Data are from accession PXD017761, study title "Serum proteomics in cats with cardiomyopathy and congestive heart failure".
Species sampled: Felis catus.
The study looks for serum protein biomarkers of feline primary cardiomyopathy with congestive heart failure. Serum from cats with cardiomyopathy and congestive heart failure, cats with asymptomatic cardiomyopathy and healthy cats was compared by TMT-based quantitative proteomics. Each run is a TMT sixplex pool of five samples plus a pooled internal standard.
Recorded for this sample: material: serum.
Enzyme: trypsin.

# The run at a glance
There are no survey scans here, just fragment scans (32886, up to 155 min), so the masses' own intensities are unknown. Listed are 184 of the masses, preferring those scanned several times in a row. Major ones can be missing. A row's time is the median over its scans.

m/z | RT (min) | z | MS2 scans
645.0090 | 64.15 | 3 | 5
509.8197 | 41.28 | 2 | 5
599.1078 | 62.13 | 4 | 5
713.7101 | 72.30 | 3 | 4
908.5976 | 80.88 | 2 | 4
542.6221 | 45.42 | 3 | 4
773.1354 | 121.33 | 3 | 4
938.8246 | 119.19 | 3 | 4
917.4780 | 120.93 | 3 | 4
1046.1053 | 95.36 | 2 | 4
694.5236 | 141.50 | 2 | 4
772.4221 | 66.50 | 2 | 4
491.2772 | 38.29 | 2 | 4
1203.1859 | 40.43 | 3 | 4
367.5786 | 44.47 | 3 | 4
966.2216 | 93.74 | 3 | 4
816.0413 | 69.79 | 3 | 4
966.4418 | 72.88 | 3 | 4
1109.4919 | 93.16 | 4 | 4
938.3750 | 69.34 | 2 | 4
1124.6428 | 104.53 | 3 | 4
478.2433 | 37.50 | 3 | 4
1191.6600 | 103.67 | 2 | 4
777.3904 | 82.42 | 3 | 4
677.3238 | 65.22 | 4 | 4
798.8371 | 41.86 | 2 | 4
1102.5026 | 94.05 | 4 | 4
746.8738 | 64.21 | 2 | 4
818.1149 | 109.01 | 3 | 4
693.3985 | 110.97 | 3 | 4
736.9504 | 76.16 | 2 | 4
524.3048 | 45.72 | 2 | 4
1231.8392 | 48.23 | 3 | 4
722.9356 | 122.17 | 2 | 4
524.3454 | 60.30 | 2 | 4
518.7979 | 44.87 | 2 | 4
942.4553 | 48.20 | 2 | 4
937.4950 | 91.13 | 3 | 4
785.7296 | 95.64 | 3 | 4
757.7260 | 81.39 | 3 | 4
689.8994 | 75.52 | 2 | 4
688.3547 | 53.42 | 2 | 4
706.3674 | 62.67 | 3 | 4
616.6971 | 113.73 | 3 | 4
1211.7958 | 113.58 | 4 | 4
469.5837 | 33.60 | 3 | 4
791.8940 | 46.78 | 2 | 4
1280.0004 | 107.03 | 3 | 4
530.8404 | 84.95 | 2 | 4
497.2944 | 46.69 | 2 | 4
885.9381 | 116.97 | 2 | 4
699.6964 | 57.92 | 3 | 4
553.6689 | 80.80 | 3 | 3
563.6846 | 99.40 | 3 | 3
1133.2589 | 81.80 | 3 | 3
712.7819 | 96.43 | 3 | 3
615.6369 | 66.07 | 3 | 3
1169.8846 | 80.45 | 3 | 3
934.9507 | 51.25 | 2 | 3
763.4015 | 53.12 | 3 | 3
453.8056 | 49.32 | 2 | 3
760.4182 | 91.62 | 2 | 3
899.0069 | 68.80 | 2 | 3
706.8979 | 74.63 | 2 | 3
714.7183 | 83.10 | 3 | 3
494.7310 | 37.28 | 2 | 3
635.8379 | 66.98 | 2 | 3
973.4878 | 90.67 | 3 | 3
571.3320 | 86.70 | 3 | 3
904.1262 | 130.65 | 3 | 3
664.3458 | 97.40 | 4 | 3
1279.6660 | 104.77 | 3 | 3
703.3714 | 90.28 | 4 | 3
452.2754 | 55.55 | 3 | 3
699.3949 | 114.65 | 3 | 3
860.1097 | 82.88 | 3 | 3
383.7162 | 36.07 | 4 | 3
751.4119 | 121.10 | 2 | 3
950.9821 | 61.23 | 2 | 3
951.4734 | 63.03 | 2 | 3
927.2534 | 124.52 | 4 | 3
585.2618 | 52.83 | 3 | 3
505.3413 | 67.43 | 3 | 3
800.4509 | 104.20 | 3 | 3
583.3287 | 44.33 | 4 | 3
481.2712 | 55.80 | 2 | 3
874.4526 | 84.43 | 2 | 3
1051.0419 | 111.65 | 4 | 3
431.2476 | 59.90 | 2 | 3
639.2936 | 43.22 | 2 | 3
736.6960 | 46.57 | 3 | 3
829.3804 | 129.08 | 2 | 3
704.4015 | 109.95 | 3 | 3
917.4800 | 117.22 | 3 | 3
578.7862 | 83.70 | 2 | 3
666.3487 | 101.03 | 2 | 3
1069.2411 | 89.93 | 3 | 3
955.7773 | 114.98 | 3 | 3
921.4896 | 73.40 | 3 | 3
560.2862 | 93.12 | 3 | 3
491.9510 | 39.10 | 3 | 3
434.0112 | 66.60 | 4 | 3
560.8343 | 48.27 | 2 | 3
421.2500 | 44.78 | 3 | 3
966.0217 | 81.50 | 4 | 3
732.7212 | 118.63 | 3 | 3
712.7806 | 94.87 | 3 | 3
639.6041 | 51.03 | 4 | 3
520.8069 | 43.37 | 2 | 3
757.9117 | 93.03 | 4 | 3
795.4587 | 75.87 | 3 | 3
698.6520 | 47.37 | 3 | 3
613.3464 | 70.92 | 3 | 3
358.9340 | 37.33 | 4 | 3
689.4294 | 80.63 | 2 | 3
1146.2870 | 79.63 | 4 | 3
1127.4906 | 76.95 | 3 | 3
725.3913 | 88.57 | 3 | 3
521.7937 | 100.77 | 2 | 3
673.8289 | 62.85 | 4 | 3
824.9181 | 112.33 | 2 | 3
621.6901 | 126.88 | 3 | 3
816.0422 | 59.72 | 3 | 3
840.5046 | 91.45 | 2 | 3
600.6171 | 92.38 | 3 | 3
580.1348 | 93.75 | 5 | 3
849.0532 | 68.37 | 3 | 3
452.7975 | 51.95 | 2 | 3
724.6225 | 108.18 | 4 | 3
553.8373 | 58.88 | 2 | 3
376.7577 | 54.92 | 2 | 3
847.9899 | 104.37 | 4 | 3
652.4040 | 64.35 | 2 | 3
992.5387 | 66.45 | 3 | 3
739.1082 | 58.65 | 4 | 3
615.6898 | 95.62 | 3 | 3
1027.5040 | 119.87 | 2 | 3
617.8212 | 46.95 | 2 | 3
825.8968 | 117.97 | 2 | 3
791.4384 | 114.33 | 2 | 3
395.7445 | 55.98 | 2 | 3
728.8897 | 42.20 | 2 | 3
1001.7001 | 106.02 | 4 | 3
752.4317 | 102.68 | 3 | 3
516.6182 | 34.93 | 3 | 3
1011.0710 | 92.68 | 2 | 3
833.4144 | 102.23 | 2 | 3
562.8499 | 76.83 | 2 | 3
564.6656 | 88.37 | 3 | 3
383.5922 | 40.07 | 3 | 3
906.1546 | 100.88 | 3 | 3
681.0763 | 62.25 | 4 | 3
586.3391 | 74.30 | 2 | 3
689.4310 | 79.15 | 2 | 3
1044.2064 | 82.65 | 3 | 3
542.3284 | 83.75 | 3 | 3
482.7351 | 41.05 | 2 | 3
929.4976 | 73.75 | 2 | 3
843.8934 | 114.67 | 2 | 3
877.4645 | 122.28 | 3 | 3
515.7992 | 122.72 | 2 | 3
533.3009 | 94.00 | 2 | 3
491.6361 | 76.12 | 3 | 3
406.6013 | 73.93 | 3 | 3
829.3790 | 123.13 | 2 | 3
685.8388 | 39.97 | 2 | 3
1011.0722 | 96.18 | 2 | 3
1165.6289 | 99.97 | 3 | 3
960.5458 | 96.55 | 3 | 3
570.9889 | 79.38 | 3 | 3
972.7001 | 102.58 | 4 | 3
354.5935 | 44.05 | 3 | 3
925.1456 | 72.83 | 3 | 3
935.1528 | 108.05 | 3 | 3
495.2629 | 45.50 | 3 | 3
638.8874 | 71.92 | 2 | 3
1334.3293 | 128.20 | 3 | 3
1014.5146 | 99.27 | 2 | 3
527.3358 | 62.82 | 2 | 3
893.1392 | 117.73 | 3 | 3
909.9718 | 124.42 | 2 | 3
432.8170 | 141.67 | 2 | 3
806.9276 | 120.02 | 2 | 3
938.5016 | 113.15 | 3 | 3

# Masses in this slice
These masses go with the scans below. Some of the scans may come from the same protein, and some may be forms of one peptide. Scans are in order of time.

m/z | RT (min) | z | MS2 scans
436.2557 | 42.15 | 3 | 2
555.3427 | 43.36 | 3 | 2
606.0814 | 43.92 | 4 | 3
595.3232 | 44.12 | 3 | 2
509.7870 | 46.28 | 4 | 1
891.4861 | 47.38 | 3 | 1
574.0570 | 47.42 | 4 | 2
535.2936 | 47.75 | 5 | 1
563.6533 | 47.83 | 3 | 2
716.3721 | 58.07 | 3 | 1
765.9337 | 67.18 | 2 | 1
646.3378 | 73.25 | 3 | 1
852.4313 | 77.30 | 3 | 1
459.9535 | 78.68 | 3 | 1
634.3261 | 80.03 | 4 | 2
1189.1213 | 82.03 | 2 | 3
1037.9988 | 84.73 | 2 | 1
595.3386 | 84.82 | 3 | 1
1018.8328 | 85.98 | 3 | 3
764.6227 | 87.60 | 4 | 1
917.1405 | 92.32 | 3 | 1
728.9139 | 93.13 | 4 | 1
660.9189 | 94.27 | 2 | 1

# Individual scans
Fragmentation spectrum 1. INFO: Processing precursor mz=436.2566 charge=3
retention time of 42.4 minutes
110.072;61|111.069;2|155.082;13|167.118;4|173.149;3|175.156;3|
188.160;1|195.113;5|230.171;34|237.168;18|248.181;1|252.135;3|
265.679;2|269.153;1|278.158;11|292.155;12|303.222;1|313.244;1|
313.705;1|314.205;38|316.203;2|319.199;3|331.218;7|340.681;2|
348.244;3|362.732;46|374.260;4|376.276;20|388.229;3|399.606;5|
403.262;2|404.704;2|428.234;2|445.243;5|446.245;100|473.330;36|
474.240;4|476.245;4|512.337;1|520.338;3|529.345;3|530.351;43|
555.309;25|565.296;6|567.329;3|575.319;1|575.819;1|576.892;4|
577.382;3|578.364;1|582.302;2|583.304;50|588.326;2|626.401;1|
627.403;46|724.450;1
Ions assigned:
* 376.276 = y1 +K(tmt)
* 473.330 = y2 +P
* 237.168 = y2 2+
* 530.351 = y3 +G
* 265.679 = y3 2+
* 627.403 = y4 +P
* 314.205 = y4 2+
* 724.450 = y5 +P
* 362.732 = y5 2+
* 331.218 = b1 +(tmt)-T
* 446.245 = b2 +D
* 583.304 = b3 +H
* 292.155 = b3 2+
* 340.681 = b4 2+ +P
* 512.337 = y3-H2O
* 428.234 = b2-H2O
* 565.296 = b3-H2O
* 303.222 = a1
* 555.309 = a3
* 155.082 = internal PG
* 167.118 = internal PP-CO
* 195.113 = internal PP
* 252.135 = internal PPG
* 110.072 = immonium H
* 230.171 = tag ion
Sequence: (tmt)-TDHPPGPK(tmt) (secure)
Source protein: Ig-like domain-containing protein (A0ABI7Y1J8)

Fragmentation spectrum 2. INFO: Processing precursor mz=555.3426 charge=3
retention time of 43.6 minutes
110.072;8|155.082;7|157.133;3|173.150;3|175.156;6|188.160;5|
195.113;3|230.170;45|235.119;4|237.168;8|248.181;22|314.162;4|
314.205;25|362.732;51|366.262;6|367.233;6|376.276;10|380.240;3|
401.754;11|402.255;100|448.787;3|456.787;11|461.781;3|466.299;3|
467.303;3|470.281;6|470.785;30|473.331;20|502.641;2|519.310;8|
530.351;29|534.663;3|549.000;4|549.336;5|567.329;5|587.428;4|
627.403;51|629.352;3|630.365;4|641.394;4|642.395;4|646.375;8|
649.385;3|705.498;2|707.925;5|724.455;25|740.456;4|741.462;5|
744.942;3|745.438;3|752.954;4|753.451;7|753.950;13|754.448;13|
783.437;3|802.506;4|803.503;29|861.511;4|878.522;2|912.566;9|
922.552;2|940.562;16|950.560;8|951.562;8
Relative to scan 1, this peptide measures about 357.26 Da heavier. Shared peaks include scan 1's y1, y2, y2 2+, y3, y4, y4 2+, y5 and y5 2+. Shifted by that mass, divided by the ion's charge: scan 1's b2 to 803.503 (b3 here), b3 to 940.562 (b4 here), b3 2+ to 470.785 (b4 2+ here), b4 2+ to 519.310 (b5 2+ here).
Ions assigned:
* 376.276 = y1 +K(tmt)
* 473.331 = y2 +P
* 237.168 = y2 2+
* 530.351 = y3 +G
* 627.403 = y4 +P
* 314.205 = y4 2+
* 724.455 = y5 +P
* 362.732 = y5 2+
* 861.511 = y6 +H
* 587.428 = b1 +(tmt)-K(tmt)
* 803.503 = b3 +TD
* 402.255 = b3 2+
* 940.562 = b4 +H
* 470.785 = b4 2+
* 519.310 = b5 2+ +P
* 922.552 = b4-H2O
* 461.781 = b4-H2O 2+
* 912.566 = a4
* 549.336 = precursor-H2O 3+
* 155.082 = internal PG
* 195.113 = internal PP
* 235.119 = internal HP
* 110.072 = immonium H
* 230.170 = tag ion
Sequence: (tmt)-K(tmt)TDHPPGPK(tmt) (secure)
Source protein: Ig-like domain-containing protein (A0ABI7Y1J8)

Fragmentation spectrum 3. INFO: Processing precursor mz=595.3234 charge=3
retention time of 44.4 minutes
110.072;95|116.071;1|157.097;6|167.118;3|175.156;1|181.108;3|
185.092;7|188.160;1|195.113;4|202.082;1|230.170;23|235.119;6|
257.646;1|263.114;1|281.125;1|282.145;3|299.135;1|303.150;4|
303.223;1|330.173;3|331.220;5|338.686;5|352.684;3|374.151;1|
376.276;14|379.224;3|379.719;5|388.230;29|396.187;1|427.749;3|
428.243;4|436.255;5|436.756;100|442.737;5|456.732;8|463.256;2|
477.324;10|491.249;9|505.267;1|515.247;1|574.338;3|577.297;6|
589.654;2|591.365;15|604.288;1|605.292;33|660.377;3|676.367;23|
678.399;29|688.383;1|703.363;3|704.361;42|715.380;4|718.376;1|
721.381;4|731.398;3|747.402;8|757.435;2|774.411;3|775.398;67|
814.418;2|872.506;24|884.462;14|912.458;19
Ions assigned:
* 376.276 = y1 +K(tmt)
* 477.324 = y2 +T
* 591.365 = y3 +N
* 678.399 = y4 +S
* 388.230 = y5 2+ +P
* 872.506 = y6 +P
* 436.756 = y6 2+
* 331.220 = b1 +(tmt)-T
* 491.249 = b2 +C(cam)
* 605.292 = b3 +N
* 704.361 = b4 +V
* 775.398 = b5 +A
* 912.458 = b6 +H
* 456.732 = b6 2+
* 574.338 = y3-NH3
* 757.435 = y5-H2O
* 379.224 = y5-H2O 2+
* 379.719 = y5-NH3 2+
* 427.749 = y6-H2O 2+
* 428.243 = y6-NH3 2+
* 718.376 = y11-H2O 2+
* 303.223 = a1
* 463.256 = a2
* 577.297 = a3
* 676.367 = a4
* 747.402 = a5
* 884.462 = a6
* 157.097 = internal PS-CO
* 167.118 = internal PP-CO
* 185.092 = internal PS
* 195.113 = internal PP
* 202.082 = internal SN
* 235.119 = internal HP
* 281.125 = internal PSN-H2O
* 282.145 = internal PPS
* 299.135 = internal PSN
* 374.151 = internal C(cam)NV
* 396.187 = internal PPSN
* 110.072 = immonium H
* 230.170 = tag ion
Sequence: (tmt)-TC(cam)NVAHPPSNTK(tmt) (secure)
Source protein: Ig-like domain-containing protein (A0ABI7Y1J8)

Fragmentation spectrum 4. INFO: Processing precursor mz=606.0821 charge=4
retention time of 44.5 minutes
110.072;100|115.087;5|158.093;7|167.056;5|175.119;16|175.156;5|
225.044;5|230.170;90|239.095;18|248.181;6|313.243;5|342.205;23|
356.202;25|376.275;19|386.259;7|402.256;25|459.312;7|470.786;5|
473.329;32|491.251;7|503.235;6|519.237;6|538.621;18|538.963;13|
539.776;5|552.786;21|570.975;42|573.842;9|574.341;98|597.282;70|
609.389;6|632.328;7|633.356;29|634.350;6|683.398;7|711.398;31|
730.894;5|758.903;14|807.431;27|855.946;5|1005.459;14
Ions assigned:
* 376.275 = y1 +K(tmt)
* 473.329 = y2 +P
* 633.356 = y3 +C(cam)
* 1005.459 = y6 +PC(cam)D
* 503.235 = y6 2+
* 758.903 = y9 2+ +GPK(tmt)
* 807.431 = y10 2+ +P
* 538.621 = y10 3+
* 855.946 = y11 2+ +P
* 570.975 = y11 3+
* 459.312 = b2 +K(tmt)T
* 574.341 = b3 +D
* 711.398 = b4 +H
* 356.202 = b4 2+
* 683.398 = a4
* 609.389 = internal PGPK(tmt)
* 110.072 = immonium H
* 230.170 = tag ion
Sequence: K(tmt)TDHPPGPK(tmt)PC(cam)DC(cam)PK(tmt) (probable)
Source protein: Ig-like domain-containing protein (A0ABI7Y1J8)

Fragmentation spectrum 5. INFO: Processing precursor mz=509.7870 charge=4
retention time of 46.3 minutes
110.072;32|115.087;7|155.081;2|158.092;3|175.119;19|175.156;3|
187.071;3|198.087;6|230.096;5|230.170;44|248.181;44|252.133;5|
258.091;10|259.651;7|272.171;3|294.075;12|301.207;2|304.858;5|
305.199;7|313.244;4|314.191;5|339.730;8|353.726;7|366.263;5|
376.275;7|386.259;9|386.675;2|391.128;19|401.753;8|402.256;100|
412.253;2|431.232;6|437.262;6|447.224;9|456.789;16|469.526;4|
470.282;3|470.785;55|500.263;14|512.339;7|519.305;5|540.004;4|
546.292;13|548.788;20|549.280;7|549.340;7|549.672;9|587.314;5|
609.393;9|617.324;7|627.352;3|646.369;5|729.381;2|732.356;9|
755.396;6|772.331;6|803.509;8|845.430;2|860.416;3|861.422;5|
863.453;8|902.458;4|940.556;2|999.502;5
Compared with scan 2, the neutral mass is about 372.11 Da heavier. Shared peaks include scan 2's b3, b3 2+, b4, b4 2+ and b5 2+. Shifted by that mass, divided by the ion's charge: that scan's y2 to 845.430 (y5 here), y3 to 902.458 (y6 here), y4 to 999.502 (y7 here), y4 2+ to 500.263 (y7 2+ here), y5 2+ to 548.788 (y8 2+ here).
Ions assigned:
* 294.075 = y2 +C(cam)D
* 391.128 = y3 +P
* 845.430 = y5 +PK(tmt)
* 902.458 = y6 +G
* 999.502 = y7 +P
* 500.263 = y7 2+
* 548.788 = y8 2+ +P
* 617.324 = y9 2+ +H
* 803.509 = b3 +(tmt)-K(tmt)TD
* 402.256 = b3 2+
* 940.556 = b4 +H
* 470.785 = b4 2+
* 314.191 = b4 3+
* 519.305 = b5 2+ +P
* 549.340 = b9 3+
* 155.081 = internal PG
* 230.096 = internal PC(cam)-CO
* 252.133 = internal PPG
* 258.091 = internal PC(cam)
* 512.339 = internal GPK(tmt)
* 609.393 = internal PGPK(tmt)
* 110.072 = immonium H
* 230.170 = tag ion
* 549.672 = b9 3+ M+1
Sequence: (tmt)-K(tmt)TDHPPGPK(tmt)PC(cam)D (secure)
Source protein: Ig-like domain-containing protein (A0ABI7Y1J8)

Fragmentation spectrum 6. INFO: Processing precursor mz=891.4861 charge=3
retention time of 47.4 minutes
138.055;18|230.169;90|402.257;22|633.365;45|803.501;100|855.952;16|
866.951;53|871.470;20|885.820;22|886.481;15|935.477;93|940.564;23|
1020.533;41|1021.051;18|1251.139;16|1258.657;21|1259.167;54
Ions assigned:
* 633.365 = y3 +C(cam)PK(tmt)
* 866.951 = y11 2+
* 935.477 = y12 2+ +H
* 803.501 = b3 +(tmt)-K(tmt)TD
* 402.257 = b3 2+
* 940.564 = b4 +H
* 885.820 = precursor-NH3 3+
* 230.169 = tag ion
Sequence: (tmt)-K(tmt)TDHPPGPK(tmt)PC(cam)DC(cam)PK(tmt) + a sodium ion in place of a proton (+21.982 Da) (site open) (uncertain)
Source protein: Ig-like domain-containing protein (A0ABI7Y1J8), if the peptide is right

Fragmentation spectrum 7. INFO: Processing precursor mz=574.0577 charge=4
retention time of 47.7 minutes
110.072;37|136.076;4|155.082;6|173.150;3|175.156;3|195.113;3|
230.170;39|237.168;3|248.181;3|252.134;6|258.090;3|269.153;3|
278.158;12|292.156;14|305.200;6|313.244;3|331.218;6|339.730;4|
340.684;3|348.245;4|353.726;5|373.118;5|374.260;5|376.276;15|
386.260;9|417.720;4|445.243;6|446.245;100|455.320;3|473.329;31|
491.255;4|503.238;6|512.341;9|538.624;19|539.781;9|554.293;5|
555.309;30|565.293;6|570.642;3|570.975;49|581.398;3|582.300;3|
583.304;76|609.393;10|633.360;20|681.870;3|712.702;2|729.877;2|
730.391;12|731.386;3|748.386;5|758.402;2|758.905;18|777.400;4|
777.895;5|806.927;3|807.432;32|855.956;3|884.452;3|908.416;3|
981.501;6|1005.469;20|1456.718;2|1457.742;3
Against scan 4, this peptide measures about 128.10 Da lighter. The peaks in common include scan 4's y3, y6, y6 2+, y9 2+, y10 2+, y10 3+, y11 2+ and y11 3+. Shifted by that mass, divided by the ion's charge: scan 4's b2 to 331.218 (b1 here), b3 to 446.245 (b2 here), b4 to 583.304 (b3 here), b4 2+ to 292.156 (b3 2+ here).
Ions assigned:
* 376.276 = y1 +K(tmt)
* 473.329 = y2 +P
* 237.168 = y2 2+
* 633.360 = y3 +C(cam)
* 748.386 = y4 +D
* 908.416 = y5 +C(cam)
* 1005.469 = y6 +P
* 503.238 = y6 2+
* 681.870 = y7 2+ +K(tmt)
* 730.391 = y8 2+ +P
* 758.905 = y9 2+ +G
* 807.432 = y10 2+ +P
* 538.624 = y10 3+
* 855.956 = y11 2+ +P
* 570.975 = y11 3+
* 331.218 = b1 +(tmt)-T
* 446.245 = b2 +D
* 583.304 = b3 +H
* 292.156 = b3 2+
* 340.684 = b4 2+ +P
* 417.720 = b6 2+ +PG
* 554.293 = b11 3+
* 455.320 = y2-H2O
* 565.293 = b3-H2O
* 555.309 = a3
* 155.082 = internal PG
* 195.113 = internal PP
* 252.134 = internal PPG
* 258.090 = internal PC(cam)
* 373.118 = internal PC(cam)D
* 512.341 = internal GPK(tmt)
* 609.393 = internal PGPK(tmt)
* 110.072 = immonium H
* 230.170 = tag ion
Sequence: (tmt)-TDHPPGPK(tmt)PC(cam)DC(cam)PK(tmt) (secure)
Source protein: Ig-like domain-containing protein (A0ABI7Y1J8)

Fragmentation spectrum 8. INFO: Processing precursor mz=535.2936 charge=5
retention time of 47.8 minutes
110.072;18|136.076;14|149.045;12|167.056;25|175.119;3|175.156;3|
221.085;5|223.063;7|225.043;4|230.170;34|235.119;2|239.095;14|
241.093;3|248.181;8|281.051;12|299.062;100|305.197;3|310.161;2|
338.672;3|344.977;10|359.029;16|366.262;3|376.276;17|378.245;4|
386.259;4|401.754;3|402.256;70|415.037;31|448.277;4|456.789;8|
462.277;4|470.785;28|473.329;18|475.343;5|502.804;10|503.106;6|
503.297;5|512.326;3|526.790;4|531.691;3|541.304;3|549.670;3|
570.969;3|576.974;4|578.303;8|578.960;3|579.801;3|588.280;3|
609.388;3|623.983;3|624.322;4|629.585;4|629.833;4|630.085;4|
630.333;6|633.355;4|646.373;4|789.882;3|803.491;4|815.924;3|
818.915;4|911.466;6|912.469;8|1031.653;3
Ions assigned: no assignments
Sequence: none found

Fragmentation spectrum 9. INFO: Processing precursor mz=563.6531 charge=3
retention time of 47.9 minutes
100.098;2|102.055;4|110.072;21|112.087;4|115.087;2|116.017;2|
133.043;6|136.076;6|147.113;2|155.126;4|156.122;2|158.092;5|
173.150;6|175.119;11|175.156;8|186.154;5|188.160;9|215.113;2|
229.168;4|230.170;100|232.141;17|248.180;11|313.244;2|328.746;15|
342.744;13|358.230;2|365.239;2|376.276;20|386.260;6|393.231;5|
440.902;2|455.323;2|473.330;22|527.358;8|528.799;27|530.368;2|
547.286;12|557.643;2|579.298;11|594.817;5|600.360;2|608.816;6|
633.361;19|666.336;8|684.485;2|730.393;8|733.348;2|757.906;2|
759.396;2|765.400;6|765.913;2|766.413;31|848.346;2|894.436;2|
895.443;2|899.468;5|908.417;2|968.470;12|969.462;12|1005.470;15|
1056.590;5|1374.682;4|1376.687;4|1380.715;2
Against scan 7, the neutral mass is about 604.26 Da lighter. Recurring here: scan 7's y1, y2, y3, y5 and y6.
Ions assigned:
* 376.276 = y1 +K(tmt)
* 473.330 = y2 +P
* 633.361 = y3 +C(cam)
* 908.417 = y5 +C(cam)D
* 1005.470 = y6 +P
* 684.485 = b2 +(tmt)-PK(tmt)
* 342.744 = b2 2+
* 1056.590 = b5 +PC(cam)D
* 528.799 = b5 2+
* 608.816 = b6 2+ +C(cam)
* 133.043 = immonium C(cam)
* 230.170 = tag ion
Sequence: (tmt)-PK(tmt)PC(cam)DC(cam)PK(tmt) (secure)
Source protein: Ig-like domain-containing protein (A0ABI7Y1J8)

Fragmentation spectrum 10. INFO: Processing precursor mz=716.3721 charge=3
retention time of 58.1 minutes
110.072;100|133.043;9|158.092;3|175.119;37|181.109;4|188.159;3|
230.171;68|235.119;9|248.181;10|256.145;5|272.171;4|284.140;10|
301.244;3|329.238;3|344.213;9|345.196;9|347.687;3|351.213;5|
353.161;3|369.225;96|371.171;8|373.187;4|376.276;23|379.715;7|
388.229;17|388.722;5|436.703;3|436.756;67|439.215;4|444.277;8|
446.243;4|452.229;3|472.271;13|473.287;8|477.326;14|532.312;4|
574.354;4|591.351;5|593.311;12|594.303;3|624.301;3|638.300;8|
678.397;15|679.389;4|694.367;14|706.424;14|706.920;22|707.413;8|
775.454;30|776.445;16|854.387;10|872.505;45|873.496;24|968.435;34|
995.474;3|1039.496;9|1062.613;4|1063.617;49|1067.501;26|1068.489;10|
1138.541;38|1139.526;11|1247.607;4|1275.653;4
Against scan 3, the neutral mass is about 363.15 Da heavier. The peaks in common include that scan's y1, y2, y4, y5 2+, y6 and y6 2+. Moved by the same mass: scan 3's b1 to 694.367 (b4 here), b2 to 854.387 (b5 here), b3 to 968.435 (b6 here), b4 to 1067.501 (b7 here), b5 to 1138.541 (b8 here).
Ions assigned:
* 376.276 = y1 +K(tmt)
* 477.326 = y2 +T
* 678.397 = y4 +SN
* 775.454 = y5 +P
* 388.229 = y5 2+
* 872.505 = y6 +P
* 436.756 = y6 2+
* 345.196 = b1 +(tmt)-D
* 446.243 = b2 +T
* 593.311 = b3 +F
* 694.367 = b4 +T
* 854.387 = b5 +C(cam)
* 968.435 = b6 +N
* 1067.501 = b7 +V
* 1138.541 = b8 +A
* 638.300 = b9 2+ +H
* 379.715 = y5-NH3 2+
* 235.119 = internal HP
* 110.072 = immonium H
* 133.043 = immonium C(cam)
* 230.171 = tag ion
Sequence: (tmt)-DTFTC(cam)NVAHPPSNTK(tmt) (secure)
Source protein: a variant or close relative of Ig-like domain-containing protein (A0ABI7Y1J8)

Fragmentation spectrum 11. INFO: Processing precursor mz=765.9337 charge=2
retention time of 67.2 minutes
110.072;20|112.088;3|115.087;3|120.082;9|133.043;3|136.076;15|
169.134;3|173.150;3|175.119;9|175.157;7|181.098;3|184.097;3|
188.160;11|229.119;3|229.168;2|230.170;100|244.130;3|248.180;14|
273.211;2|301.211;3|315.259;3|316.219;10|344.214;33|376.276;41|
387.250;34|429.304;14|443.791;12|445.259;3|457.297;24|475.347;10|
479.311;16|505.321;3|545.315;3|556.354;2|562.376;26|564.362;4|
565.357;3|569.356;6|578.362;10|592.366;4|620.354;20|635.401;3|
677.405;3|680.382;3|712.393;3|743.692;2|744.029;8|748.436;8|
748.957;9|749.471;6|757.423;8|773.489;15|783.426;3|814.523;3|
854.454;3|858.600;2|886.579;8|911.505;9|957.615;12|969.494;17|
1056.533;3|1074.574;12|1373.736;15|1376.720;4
Ions assigned:
* 376.276 = y1 +K(tmt)
* 475.347 = y2 +V
* 562.376 = y3 +S
* 677.405 = y4 +D
* 748.436 = y5 +A
* 911.505 = y6 +Y
* 1074.574 = y7 +Y
* 344.214 = b1 +(tmt)-N
* 457.297 = b2 +I
* 620.354 = b3 +Y
* 783.426 = b4 +Y
* 854.454 = b5 +A
* 969.494 = b6 +D
* 1056.533 = b7 +S
* 316.219 = a1
* 429.304 = a2
* 592.366 = a3
* 757.423 = precursor-NH3 2+
* 136.076 = immonium Y
* 230.170 = tag ion
Sequence: (tmt)-NIYYADSVK(tmt) (secure)
Source protein: a variant or close relative of Ig-like domain-containing protein (A0ABI7Y1J8)

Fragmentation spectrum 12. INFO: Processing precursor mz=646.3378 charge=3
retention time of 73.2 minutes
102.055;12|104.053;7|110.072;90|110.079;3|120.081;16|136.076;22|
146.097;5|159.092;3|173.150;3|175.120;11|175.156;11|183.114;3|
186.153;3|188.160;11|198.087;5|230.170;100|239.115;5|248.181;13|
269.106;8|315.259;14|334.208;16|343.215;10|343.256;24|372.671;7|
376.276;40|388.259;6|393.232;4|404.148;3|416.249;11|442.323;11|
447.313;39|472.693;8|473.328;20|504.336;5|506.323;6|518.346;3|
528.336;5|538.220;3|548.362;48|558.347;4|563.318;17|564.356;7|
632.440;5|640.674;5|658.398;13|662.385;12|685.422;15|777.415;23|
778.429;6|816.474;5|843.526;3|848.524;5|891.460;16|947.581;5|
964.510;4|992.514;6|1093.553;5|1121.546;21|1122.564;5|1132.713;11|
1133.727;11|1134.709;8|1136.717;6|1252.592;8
Ions assigned:
* 376.276 = y1 +K(tmt)
* 447.313 = y2 +A
* 548.362 = y3 +T
* 685.422 = y4 +H
* 343.215 = y4 2+
* 816.474 = y5 +M
* 416.249 = b1 +(tmt)-W
* 563.318 = b2 +F
* 662.385 = b3 +V
* 777.415 = b4 +D
* 891.460 = b5 +N
* 992.514 = b6 +T
* 1121.546 = b7 +E
* 1252.592 = b8 +M
* 334.208 = y4-H2O 2+
* 388.259 = a1
* 964.510 = a6
* 1093.553 = a7
* 640.674 = precursor-NH3 3+
* 239.115 = internal HT
* 269.106 = internal MH
* 102.055 = immonium E
* 104.053 = immonium M
* 110.072 = immonium H
* 120.081 = immonium F
* 159.092 = immonium W
* 230.170 = tag ion
Sequence: (tmt)-WFVDNTEMHTAK(tmt) (secure)
Source protein: a variant or close relative of Ig-like domain-containing protein (A0ABI7Y1J8)

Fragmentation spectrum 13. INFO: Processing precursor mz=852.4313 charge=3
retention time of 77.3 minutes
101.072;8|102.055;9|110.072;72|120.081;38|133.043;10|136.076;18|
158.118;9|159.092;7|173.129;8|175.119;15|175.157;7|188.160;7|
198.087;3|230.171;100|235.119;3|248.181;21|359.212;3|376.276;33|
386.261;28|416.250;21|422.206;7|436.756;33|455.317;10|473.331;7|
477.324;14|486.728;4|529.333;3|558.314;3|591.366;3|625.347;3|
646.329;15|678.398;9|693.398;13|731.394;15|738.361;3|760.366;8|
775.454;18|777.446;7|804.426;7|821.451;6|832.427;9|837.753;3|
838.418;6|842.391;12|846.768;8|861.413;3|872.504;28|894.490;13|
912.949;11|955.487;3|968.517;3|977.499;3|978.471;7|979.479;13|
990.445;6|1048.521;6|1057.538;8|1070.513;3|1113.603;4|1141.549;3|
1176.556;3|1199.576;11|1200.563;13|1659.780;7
Ions assigned: no assignments
Sequence: unknown

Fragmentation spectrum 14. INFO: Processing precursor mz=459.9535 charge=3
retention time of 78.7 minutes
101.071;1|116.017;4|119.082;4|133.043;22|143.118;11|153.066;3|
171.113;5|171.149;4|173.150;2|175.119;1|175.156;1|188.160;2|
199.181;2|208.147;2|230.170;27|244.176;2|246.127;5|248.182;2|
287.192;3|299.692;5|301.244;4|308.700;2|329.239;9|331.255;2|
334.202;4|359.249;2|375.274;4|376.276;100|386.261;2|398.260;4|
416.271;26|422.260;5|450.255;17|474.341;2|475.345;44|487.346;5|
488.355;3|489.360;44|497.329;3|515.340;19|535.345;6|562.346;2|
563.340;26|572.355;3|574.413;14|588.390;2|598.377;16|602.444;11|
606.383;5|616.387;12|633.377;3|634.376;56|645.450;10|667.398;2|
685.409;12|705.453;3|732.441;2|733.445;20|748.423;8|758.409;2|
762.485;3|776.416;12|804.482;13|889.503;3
Ions assigned:
* 376.276 = y1 +K(tmt)
* 489.360 = y2 +I
* 602.444 = y3 +L
* 329.239 = b1 +(tmt)-V
* 416.271 = b2 +S
* 515.340 = b3 +V
* 616.387 = b4 +T
* 776.416 = b5 +C(cam)
* 889.503 = b6 +L
* 359.249 = y1-NH3
* 398.260 = b2-H2O
* 497.329 = b3-H2O
* 598.377 = b4-H2O
* 758.409 = b5-H2O
* 301.244 = a1
* 487.346 = a3
* 588.390 = a4
* 748.423 = a5
* 133.043 = immonium C(cam)
* 230.170 = tag ion
Sequence: (tmt)-VSVTC(cam)LIK(tmt) (probable)
Source protein: a variant or close relative of Ig-like domain-containing protein (A0ABI7Y1J8)
Likely interfering peptide: (tmt)-GYLAVAVVK(tmt) [z=3] - b2 450.255, y2 475.345, b3 563.340, y3 574.413, b4 634.376, y4 645.450, b5 733.445, b6 804.482

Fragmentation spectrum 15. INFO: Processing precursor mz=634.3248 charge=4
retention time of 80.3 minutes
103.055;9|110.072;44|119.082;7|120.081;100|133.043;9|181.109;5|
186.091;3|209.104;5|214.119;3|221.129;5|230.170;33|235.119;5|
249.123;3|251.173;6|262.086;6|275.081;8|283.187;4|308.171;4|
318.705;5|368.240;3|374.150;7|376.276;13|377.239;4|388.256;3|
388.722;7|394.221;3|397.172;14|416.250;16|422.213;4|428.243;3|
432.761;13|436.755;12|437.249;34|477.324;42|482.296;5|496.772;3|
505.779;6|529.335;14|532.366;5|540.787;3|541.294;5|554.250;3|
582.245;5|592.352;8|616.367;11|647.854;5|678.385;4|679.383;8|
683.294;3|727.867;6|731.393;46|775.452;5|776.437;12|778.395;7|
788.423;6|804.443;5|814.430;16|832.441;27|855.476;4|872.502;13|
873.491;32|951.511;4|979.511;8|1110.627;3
Ions assigned:
* 376.276 = y1 +K(tmt)
* 477.324 = y2 +T
* 592.352 = y3 +N(deam)
* 679.383 = y4 +S
* 776.437 = y5 +P
* 388.722 = y5 2+
* 873.491 = y6 +P
* 437.249 = y6 2+
* 505.779 = y7 2+ +H
* 541.294 = y8 2+ +A
* 394.221 = y9 3+ +V
* 647.854 = y10 2+ +N
* 727.867 = y11 2+ +C(cam)
* 778.395 = y12 2+ +T
* 416.250 = b1 +(tmt)-W
* 529.335 = b2 +L
* 616.367 = b3 +S
* 731.393 = b4 +D
* 832.441 = b5 +T
* 979.511 = b6 +F
* 855.476 = y6-H2O
* 428.243 = y6-H2O 2+
* 496.772 = y7-H2O 2+
* 814.430 = b5-H2O
* 388.256 = a1
* 804.443 = a5
* 951.511 = a6
* 181.109 = internal AH-CO
* 209.104 = internal AH
* 214.119 = internal NV
* 221.129 = internal TF-CO
* 235.119 = internal HP
* 249.123 = internal TF
* 262.086 = internal TC(cam)
* 275.081 = internal C(cam)N
* 308.171 = internal VAH
* 374.150 = internal C(cam)NV
* 397.172 = internal PPSN(deam)
* 422.213 = internal NVAH
* 110.072 = immonium H
* 120.081 = immonium F
* 133.043 = immonium C(cam)
* 230.170 = tag ion
Sequence: (tmt)-WLSDTFTC(cam)NVAHPPSN(deam)TK(tmt) (secure)
Source protein: a variant or close relative of Ig-like domain-containing protein (A0ABI7Y1J8)

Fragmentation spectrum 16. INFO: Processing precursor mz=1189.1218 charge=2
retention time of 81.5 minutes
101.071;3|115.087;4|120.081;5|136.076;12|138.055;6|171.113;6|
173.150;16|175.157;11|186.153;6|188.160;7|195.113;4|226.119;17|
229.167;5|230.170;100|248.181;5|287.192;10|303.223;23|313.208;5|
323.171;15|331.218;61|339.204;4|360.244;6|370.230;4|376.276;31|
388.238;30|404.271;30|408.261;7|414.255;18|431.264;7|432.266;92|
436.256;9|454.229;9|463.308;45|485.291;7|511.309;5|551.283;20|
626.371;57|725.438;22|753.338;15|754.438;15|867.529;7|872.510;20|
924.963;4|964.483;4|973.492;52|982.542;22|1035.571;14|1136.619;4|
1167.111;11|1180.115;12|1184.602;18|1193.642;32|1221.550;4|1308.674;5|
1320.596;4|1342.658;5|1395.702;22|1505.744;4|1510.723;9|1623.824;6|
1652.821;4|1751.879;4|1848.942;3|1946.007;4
Ions assigned:
* 376.276 = y1 +K(tmt)
* 463.308 = y2 +S
* 725.438 = y4 +VY
* 872.510 = y5 +F
* 1035.571 = y6 +Y
* 1136.619 = y7 +T
* 1193.642 = y8 +G
* 1308.674 = y9 +D
* 1395.702 = y10 +S
* 1510.723 = y11 +D
* 1623.824 = y12 +L
* 1848.942 = y14 +PQ
* 924.963 = y14 2+
* 973.492 = y15 2+ +P
* 331.218 = b1 +(tmt)-T
* 432.266 = b2 +T
* 626.371 = b4 +PP
* 754.438 = b5 +Q
* 982.542 = b7 +LD
* 1184.602 = b9 +SD
* 1342.658 = b11 +GT
* 1505.744 = b12 +Y
* 1652.821 = b13 +F
* 1751.879 = b14 +V
* 964.483 = y15-H2O 2+
* 414.255 = b2-H2O
* 511.309 = b3-H2O
* 303.223 = a1
* 404.271 = a2
* 1180.115 = precursor-H2O 2+
* 195.113 = internal PP
* 226.119 = internal PQ
* 323.171 = internal PPQ
* 339.204 = internal PQL
* 436.256 = internal PPQL
* 454.229 = internal PQLD
* 551.283 = internal PPQLD
* 101.071 = immonium Q
* 120.081 = immonium F
* 136.076 = immonium Y
* 230.170 = tag ion
Sequence: (tmt)-TTPPQLDSDGTYFVYSK(tmt) (secure)
Source protein: a variant or close relative of Ig-like domain-containing protein (A0ABI7Y1J8)

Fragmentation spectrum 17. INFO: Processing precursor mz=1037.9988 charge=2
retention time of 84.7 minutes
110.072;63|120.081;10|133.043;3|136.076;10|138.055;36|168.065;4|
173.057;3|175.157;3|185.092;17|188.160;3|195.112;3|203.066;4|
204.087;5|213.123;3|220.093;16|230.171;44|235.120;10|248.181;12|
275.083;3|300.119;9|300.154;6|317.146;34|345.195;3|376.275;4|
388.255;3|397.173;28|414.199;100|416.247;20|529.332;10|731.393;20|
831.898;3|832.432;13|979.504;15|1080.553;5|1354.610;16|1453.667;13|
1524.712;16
Against scan 15, the neutral mass is about 459.29 Da lighter. Shared peaks include scan 15's b1, b2, b4, b5 and b6. Shifted by that mass: scan 15's y4 to 220.093 (y2 here), y5 to 317.146 (y3 here), y6 to 414.199 (y4 here).
Ions assigned:
* 220.093 = y2 +SN
* 317.146 = y3 +P
* 414.199 = y4 +P
* 416.247 = b1 +(tmt)-W
* 529.332 = b2 +L
* 731.393 = b4 +SD
* 832.432 = b5 +T
* 979.504 = b6 +F
* 1080.553 = b7 +T
* 1354.610 = b9 +C(cam)N
* 1524.712 = b11 +VA
* 203.066 = y2-NH3
* 300.119 = y3-NH3
* 397.173 = y4-NH3
* 388.255 = a1
* 185.092 = internal PS
* 195.112 = internal PP
* 235.120 = internal HP
* 110.072 = immonium H
* 120.081 = immonium F
* 133.043 = immonium C(cam)
* 230.171 = tag ion
Sequence: (tmt)-WLSDTFTC(cam)NVAHPPSN (secure)
Source protein: a variant or close relative of Ig-like domain-containing protein (A0ABI7Y1J8)

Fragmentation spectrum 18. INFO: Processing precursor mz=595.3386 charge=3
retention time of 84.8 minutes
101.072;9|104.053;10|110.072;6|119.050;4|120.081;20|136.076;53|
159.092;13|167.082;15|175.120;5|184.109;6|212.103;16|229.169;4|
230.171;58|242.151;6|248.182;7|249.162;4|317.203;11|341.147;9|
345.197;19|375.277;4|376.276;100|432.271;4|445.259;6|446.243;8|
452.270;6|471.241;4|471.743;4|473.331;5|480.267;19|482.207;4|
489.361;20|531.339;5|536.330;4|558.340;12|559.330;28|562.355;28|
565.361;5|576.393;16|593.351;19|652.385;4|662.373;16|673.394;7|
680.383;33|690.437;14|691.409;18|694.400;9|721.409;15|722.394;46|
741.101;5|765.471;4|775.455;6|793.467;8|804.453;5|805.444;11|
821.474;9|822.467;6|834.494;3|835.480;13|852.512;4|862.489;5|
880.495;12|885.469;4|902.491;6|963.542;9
Ions assigned:
* 376.276 = y1 +K(tmt)
* 489.361 = y2 +L
* 576.393 = y3 +S
* 690.437 = y4 +N
* 821.474 = y5 +M
* 345.197 = b1 +(tmt)-N(deam)
* 446.243 = b2 +T
* 559.330 = b3 +L
* 722.394 = b4 +Y
* 835.480 = b5 +L
* 963.542 = b6 +Q
* 804.453 = y5-NH3
* 317.203 = a1
* 531.339 = a3
* 694.400 = a4
* 242.151 = internal LQ
* 101.072 = immonium Q
* 104.053 = immonium M
* 136.076 = immonium Y
* 230.171 = tag ion
Sequence: (tmt)-N(deam)TLYLQMNSLK(tmt) (uncertain); (tmt)-N(deam)TIYLQMNSLK(tmt) (uncertain)
Source protein: Ig-like domain-containing protein (A0ABI7Y1J8)

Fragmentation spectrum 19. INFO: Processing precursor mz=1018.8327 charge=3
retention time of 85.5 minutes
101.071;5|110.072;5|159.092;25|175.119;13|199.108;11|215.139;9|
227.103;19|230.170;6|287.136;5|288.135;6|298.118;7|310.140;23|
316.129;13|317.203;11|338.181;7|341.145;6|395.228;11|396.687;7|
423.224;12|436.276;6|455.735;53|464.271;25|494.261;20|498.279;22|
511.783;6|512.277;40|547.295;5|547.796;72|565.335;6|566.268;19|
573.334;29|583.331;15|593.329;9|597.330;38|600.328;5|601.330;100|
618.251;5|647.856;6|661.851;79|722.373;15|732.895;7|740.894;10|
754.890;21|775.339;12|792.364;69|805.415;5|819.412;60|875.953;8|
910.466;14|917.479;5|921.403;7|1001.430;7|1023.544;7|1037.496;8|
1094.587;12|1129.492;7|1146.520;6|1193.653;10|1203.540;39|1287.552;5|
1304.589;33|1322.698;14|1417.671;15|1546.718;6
Ions assigned:
* 175.119 = y1 +R
* 338.181 = y2 +Y
* 566.268 = y4 +NN
* 792.364 = y6 +PE
* 396.687 = y6 2+
* 921.403 = y7 +E
* 1146.520 = y9 +QP
* 1203.540 = y10 +G
* 1304.589 = y11 +T
* 1417.671 = y12 +I
* 1546.718 = y13 +E
* 317.203 = b1 +(tmt)-S
* 464.271 = b2 +F
* 601.330 = b3 +H
* 910.466 = b6 +PPD
* 455.735 = b6 2+
* 1023.544 = b7 +I
* 512.277 = b7 2+
* 1094.587 = b8 +A
* 547.796 = b8 2+
* 1193.653 = b9 +V
* 597.330 = b9 2+
* 1322.698 = b10 +E
* 661.851 = b10 2+
* 754.890 = b11 2+ +W
* 819.412 = b12 2+ +E
* 875.953 = b13 2+ +I
* 775.339 = y6-NH3
* 1001.430 = y8-NH3
* 1129.492 = y9-NH3
* 1287.552 = y11-NH3
* 917.479 = b14-H2O 2+
* 436.276 = a2
* 573.334 = a3
* 199.108 = internal PE-CO
* 215.139 = internal IT
* 227.103 = internal PE
* 287.136 = internal TGQ
* 288.135 = internal EW-CO
* 298.118 = internal EW-H2O
* 310.140 = internal PPD
* 316.129 = internal EW
* 341.145 = internal PEN
* 423.224 = internal PPDI
* 494.261 = internal PPDIA
* 593.329 = internal PPDIAV
* 618.251 = internal PENNY
* 101.071 = immonium Q
* 110.072 = immonium H
* 159.092 = immonium W
* 230.170 = tag ion
Sequence: (tmt)-SFHPPDIAVEWEITGQPEPENNYR (secure)
Source protein: a variant or close relative of Ig-like domain-containing protein (A0ABI7Y1J8)

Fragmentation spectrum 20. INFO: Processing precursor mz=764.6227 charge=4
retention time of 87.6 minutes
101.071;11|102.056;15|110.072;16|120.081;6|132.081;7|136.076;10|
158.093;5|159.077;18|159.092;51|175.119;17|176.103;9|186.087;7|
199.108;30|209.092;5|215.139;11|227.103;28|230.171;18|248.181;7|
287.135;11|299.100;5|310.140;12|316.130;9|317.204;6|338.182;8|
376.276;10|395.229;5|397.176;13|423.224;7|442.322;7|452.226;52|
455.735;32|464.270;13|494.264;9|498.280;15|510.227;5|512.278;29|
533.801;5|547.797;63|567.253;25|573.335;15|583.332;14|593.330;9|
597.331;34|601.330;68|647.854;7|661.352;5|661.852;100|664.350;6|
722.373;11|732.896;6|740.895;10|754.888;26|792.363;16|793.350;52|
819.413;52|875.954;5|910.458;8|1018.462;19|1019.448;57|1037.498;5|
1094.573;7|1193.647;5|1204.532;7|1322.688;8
Relative to scan 19, this peptide measures about 0.99 Da heavier. The peaks in common include that scan's b9 2+, b10, b10 2+, b11 2+, b12 2+, b13 2+, y1 and y2. Shifted by that mass, divided by the ion's charge: that scan's y4 to 567.253, y6 to 793.350, y6 2+ to 397.176, y10 to 1204.532.
Ions assigned:
* 175.119 = y1 +R
* 338.182 = y2 +Y
* 452.226 = y3 +N
* 567.253 = y4 +N(deam)
* 793.350 = y6 +PE
* 397.176 = y6 2+
* 1019.448 = y8 +PE
* 510.227 = y8 2+
* 1204.532 = y10 +GQ
* 317.204 = b1 +(tmt)-S
* 464.270 = b2 +F
* 601.330 = b3 +H
* 910.458 = b6 +PPD
* 455.735 = b6 2+
* 512.278 = b7 2+ +I
* 1094.573 = b8 +A
* 547.797 = b8 2+
* 1193.647 = b9 +V
* 597.331 = b9 2+
* 1322.688 = b10 +E
* 661.852 = b10 2+
* 754.888 = b11 2+ +W
* 819.413 = b12 2+ +E
* 875.954 = b13 2+ +I
* 158.093 = y1-NH3
* 573.335 = a3
* 159.077 = internal TG
* 186.087 = internal GQ
* 199.108 = internal PE-CO
* 209.092 = internal PE-H2O
* 215.139 = internal IT
* 227.103 = internal PE
* 287.135 = internal TGQ
* 310.140 = internal PPD
* 316.130 = internal EW
* 423.224 = internal PPDI
* 494.264 = internal PPDIA
* 593.330 = internal PPDIAV
* 101.071 = immonium Q
* 102.056 = immonium E
* 110.072 = immonium H
* 120.081 = immonium F
* 136.076 = immonium Y
* 159.092 = immonium W
* 230.171 = tag ion
Sequence: (tmt)-SFHPPDIAVEWEITGQPEPEN(deam)NYR (secure)
Source protein: a variant or close relative of Ig-like domain-containing protein (A0ABI7Y1J8)

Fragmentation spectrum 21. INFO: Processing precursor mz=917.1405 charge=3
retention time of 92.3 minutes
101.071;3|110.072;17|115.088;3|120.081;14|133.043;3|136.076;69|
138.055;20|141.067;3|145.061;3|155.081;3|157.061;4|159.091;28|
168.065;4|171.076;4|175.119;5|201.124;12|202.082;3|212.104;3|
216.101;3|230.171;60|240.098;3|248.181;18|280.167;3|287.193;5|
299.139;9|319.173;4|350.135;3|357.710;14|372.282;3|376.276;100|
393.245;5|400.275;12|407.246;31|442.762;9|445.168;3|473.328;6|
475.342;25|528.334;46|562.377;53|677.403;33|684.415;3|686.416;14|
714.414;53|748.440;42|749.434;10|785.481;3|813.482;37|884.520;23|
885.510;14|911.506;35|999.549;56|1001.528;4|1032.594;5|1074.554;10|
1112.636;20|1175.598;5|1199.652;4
Ions assigned:
* 376.276 = y1 +K(tmt)
* 475.342 = y2 +V
* 562.377 = y3 +S
* 677.403 = y4 +D
* 748.440 = y5 +A
* 911.506 = y6 +Y
* 1074.554 = y7 +Y
* 287.193 = b1 +(tmt)-G
* 400.275 = b2 +L
* 528.334 = b3 +Q
* 714.414 = b4 +W
* 813.482 = b5 +V
* 884.520 = b6 +A
* 999.549 = b7 +D
* 1112.636 = b8 +I
* 1199.652 = b9 +S
* 372.282 = a2
* 686.416 = a4
* 145.061 = internal SG
* 201.124 = internal IS
* 202.082 = internal SGG
* 350.135 = internal YAD
* 101.071 = immonium Q
* 136.076 = immonium Y
* 159.091 = immonium W
* 230.171 = tag ion
Sequence: (tmt)-GLQWVADISSSGGSTYYADSVK(tmt) (secure)
Source protein: a variant or close relative of Ig-like domain-containing protein (A0ABI7Y1J8)

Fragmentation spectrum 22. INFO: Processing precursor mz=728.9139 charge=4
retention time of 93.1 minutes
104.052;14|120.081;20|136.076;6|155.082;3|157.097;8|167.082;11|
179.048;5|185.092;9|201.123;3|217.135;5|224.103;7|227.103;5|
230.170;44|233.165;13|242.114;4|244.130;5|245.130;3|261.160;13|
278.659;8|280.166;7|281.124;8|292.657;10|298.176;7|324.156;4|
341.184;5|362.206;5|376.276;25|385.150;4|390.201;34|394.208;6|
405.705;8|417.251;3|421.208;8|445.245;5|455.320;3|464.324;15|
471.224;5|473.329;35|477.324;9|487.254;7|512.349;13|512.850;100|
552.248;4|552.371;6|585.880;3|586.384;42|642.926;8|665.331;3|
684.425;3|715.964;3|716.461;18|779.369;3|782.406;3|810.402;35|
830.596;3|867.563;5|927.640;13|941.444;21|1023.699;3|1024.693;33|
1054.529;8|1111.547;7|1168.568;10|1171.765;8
Ions assigned:
* 376.276 = y1 +K(tmt)
* 473.329 = y2 +P
* 927.640 = y4 +PK(tmt)
* 464.324 = y4 2+
* 1024.693 = y5 +P
* 512.850 = y5 2+
* 1171.765 = y6 +F
* 586.384 = y6 2+
* 642.926 = y7 2+ +I
* 716.461 = y8 2+ +F
* 390.201 = b1 +(tmt)-C(cam)
* 487.254 = b2 +P
* 810.402 = b5 +PPE
* 941.444 = b6 +M
* 1054.529 = b7 +L
* 1111.547 = b8 +G
* 1168.568 = b9 +G
* 455.320 = y2-H2O
* 362.206 = a1
* 782.406 = a5
* 201.123 = internal SI
* 217.135 = internal ML-CO
* 227.103 = internal PE
* 233.165 = internal IF-CO
* 245.130 = internal ML
* 261.160 = internal IF
* 324.156 = internal PPE
* 341.184 = internal LGGP(ox)
* 421.208 = internal PPPE
* 471.224 = internal PEML
* 552.248 = internal PPPEM
* 552.371 = internal PPK(tmt)
* 665.331 = internal PPPEML
* 104.052 = immonium M
* 120.081 = immonium F
* 230.170 = tag ion
Sequence: (tmt)-C(cam)PPPEMLGGP(ox)SIFIFPPK(tmt)PK(tmt) (secure)
Source protein: Ig-like domain-containing protein (A0ABI7Y1J8)

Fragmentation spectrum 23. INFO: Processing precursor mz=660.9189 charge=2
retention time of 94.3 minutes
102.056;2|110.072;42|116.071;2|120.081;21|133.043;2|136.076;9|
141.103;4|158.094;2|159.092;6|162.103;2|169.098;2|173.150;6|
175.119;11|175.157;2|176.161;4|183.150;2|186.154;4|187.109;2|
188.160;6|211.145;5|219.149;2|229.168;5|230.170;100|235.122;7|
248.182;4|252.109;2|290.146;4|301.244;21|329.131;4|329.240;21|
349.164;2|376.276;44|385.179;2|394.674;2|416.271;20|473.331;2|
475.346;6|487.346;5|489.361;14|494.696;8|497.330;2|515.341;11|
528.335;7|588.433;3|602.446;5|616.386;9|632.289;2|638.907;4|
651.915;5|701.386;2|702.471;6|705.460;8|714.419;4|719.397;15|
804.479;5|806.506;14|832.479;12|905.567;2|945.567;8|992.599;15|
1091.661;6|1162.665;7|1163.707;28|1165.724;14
Against scan 14, the neutral mass is about 57.02 Da lighter. The peaks in common include scan 14's b1, b2, b3, b4, y1, y2 and y3. Moved by the same mass: that scan's b5 to 719.397, b6 to 832.479.
Ions assigned:
* 376.276 = y1 +K(tmt)
* 489.361 = y2 +I
* 602.446 = y3 +L
* 705.460 = y4 +C
* 806.506 = y5 +T
* 905.567 = y6 +V
* 992.599 = y7 +S
* 329.240 = b1 +(tmt)-V
* 416.271 = b2 +S
* 515.341 = b3 +V
* 616.386 = b4 +T
* 719.397 = b5 +C
* 832.479 = b6 +L
* 945.567 = b7 +I
* 497.330 = b3-H2O
* 701.386 = b5-H2O
* 301.244 = a1
* 487.346 = a3
* 651.915 = precursor-H2O 2+
* 230.170 = tag ion
Sequence: (tmt)-VSVTCLIK(tmt) (secure)
Source protein: a variant or close relative of Ig-like domain-containing protein (A0ABI7Y1J8)

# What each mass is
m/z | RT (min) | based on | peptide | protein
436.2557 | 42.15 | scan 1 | (tmt)-TDHPPGPK(tmt) | Ig-like domain-containing protein (A0ABI7Y1J8)
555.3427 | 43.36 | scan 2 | (tmt)-K(tmt)TDHPPGPK(tmt) | Ig-like domain-containing protein (A0ABI7Y1J8)
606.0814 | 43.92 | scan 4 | K(tmt)TDHPPGPK(tmt)PC(cam)DC(cam)PK(tmt) | Ig-like domain-containing protein (A0ABI7Y1J8)
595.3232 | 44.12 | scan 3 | (tmt)-TC(cam)NVAHPPSNTK(tmt) | Ig-like domain-containing protein (A0ABI7Y1J8)
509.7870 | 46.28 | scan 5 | (tmt)-K(tmt)TDHPPGPK(tmt)PC(cam)D | Ig-like domain-containing protein (A0ABI7Y1J8)
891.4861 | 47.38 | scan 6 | (tmt)-K(tmt)TDHPPGPK(tmt)PC(cam)DC(cam)PK(tmt) plus a sodium ion in place of a proton (+21.982 Da), site not determined (only a guess) | Ig-like domain-containing protein (A0ABI7Y1J8), if the peptide is right
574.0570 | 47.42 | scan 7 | (tmt)-TDHPPGPK(tmt)PC(cam)DC(cam)PK(tmt) | Ig-like domain-containing protein (A0ABI7Y1J8)
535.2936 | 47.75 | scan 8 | unknown | -
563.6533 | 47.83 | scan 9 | (tmt)-PK(tmt)PC(cam)DC(cam)PK(tmt) | Ig-like domain-containing protein (A0ABI7Y1J8)
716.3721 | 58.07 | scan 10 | (tmt)-DTFTC(cam)NVAHPPSNTK(tmt) | a variant or close relative of Ig-like domain-containing protein (A0ABI7Y1J8)
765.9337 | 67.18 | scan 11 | (tmt)-NIYYADSVK(tmt) | a variant or close relative of Ig-like domain-containing protein (A0ABI7Y1J8)
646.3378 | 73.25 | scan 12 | (tmt)-WFVDNTEMHTAK(tmt) | a variant or close relative of Ig-like domain-containing protein (A0ABI7Y1J8)
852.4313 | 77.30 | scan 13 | unknown | -
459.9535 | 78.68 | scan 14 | (tmt)-VSVTC(cam)LIK(tmt) | a variant or close relative of Ig-like domain-containing protein (A0ABI7Y1J8)
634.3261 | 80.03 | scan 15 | (tmt)-WLSDTFTC(cam)NVAHPPSN(deam)TK(tmt) | a variant or close relative of Ig-like domain-containing protein (A0ABI7Y1J8)
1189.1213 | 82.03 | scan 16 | (tmt)-TTPPQLDSDGTYFVYSK(tmt) | a variant or close relative of Ig-like domain-containing protein (A0ABI7Y1J8)
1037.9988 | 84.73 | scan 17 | (tmt)-WLSDTFTC(cam)NVAHPPSN | a variant or close relative of Ig-like domain-containing protein (A0ABI7Y1J8)
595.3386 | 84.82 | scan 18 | (tmt)-N(deam)TLYLQMNSLK(tmt) (I or L uncertain) | Ig-like domain-containing protein (A0ABI7Y1J8)
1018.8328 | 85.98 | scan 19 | (tmt)-SFHPPDIAVEWEITGQPEPENNYR | a variant or close relative of Ig-like domain-containing protein (A0ABI7Y1J8)
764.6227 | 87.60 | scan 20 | (tmt)-SFHPPDIAVEWEITGQPEPEN(deam)NYR | a variant or close relative of Ig-like domain-containing protein (A0ABI7Y1J8)
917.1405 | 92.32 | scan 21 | (tmt)-GLQWVADISSSGGSTYYADSVK(tmt) | a variant or close relative of Ig-like domain-containing protein (A0ABI7Y1J8)
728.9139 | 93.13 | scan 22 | (tmt)-C(cam)PPPEMLGGP(ox)SIFIFPPK(tmt)PK(tmt) | Ig-like domain-containing protein (A0ABI7Y1J8)
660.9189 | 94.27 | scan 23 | (tmt)-VSVTCLIK(tmt) | a variant or close relative of Ig-like domain-containing protein (A0ABI7Y1J8)

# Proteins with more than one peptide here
- Scans 1, 2, 3, 4, 5, 7, 9, 10, 11, 12, 14, 15, 16, 17, 18, 19, 20, 21, 22 and 23: 18 peptides of Ig-like domain-containing protein (A0ABI7Y1J8) or of its close relatives. Scan 6 may belong here too.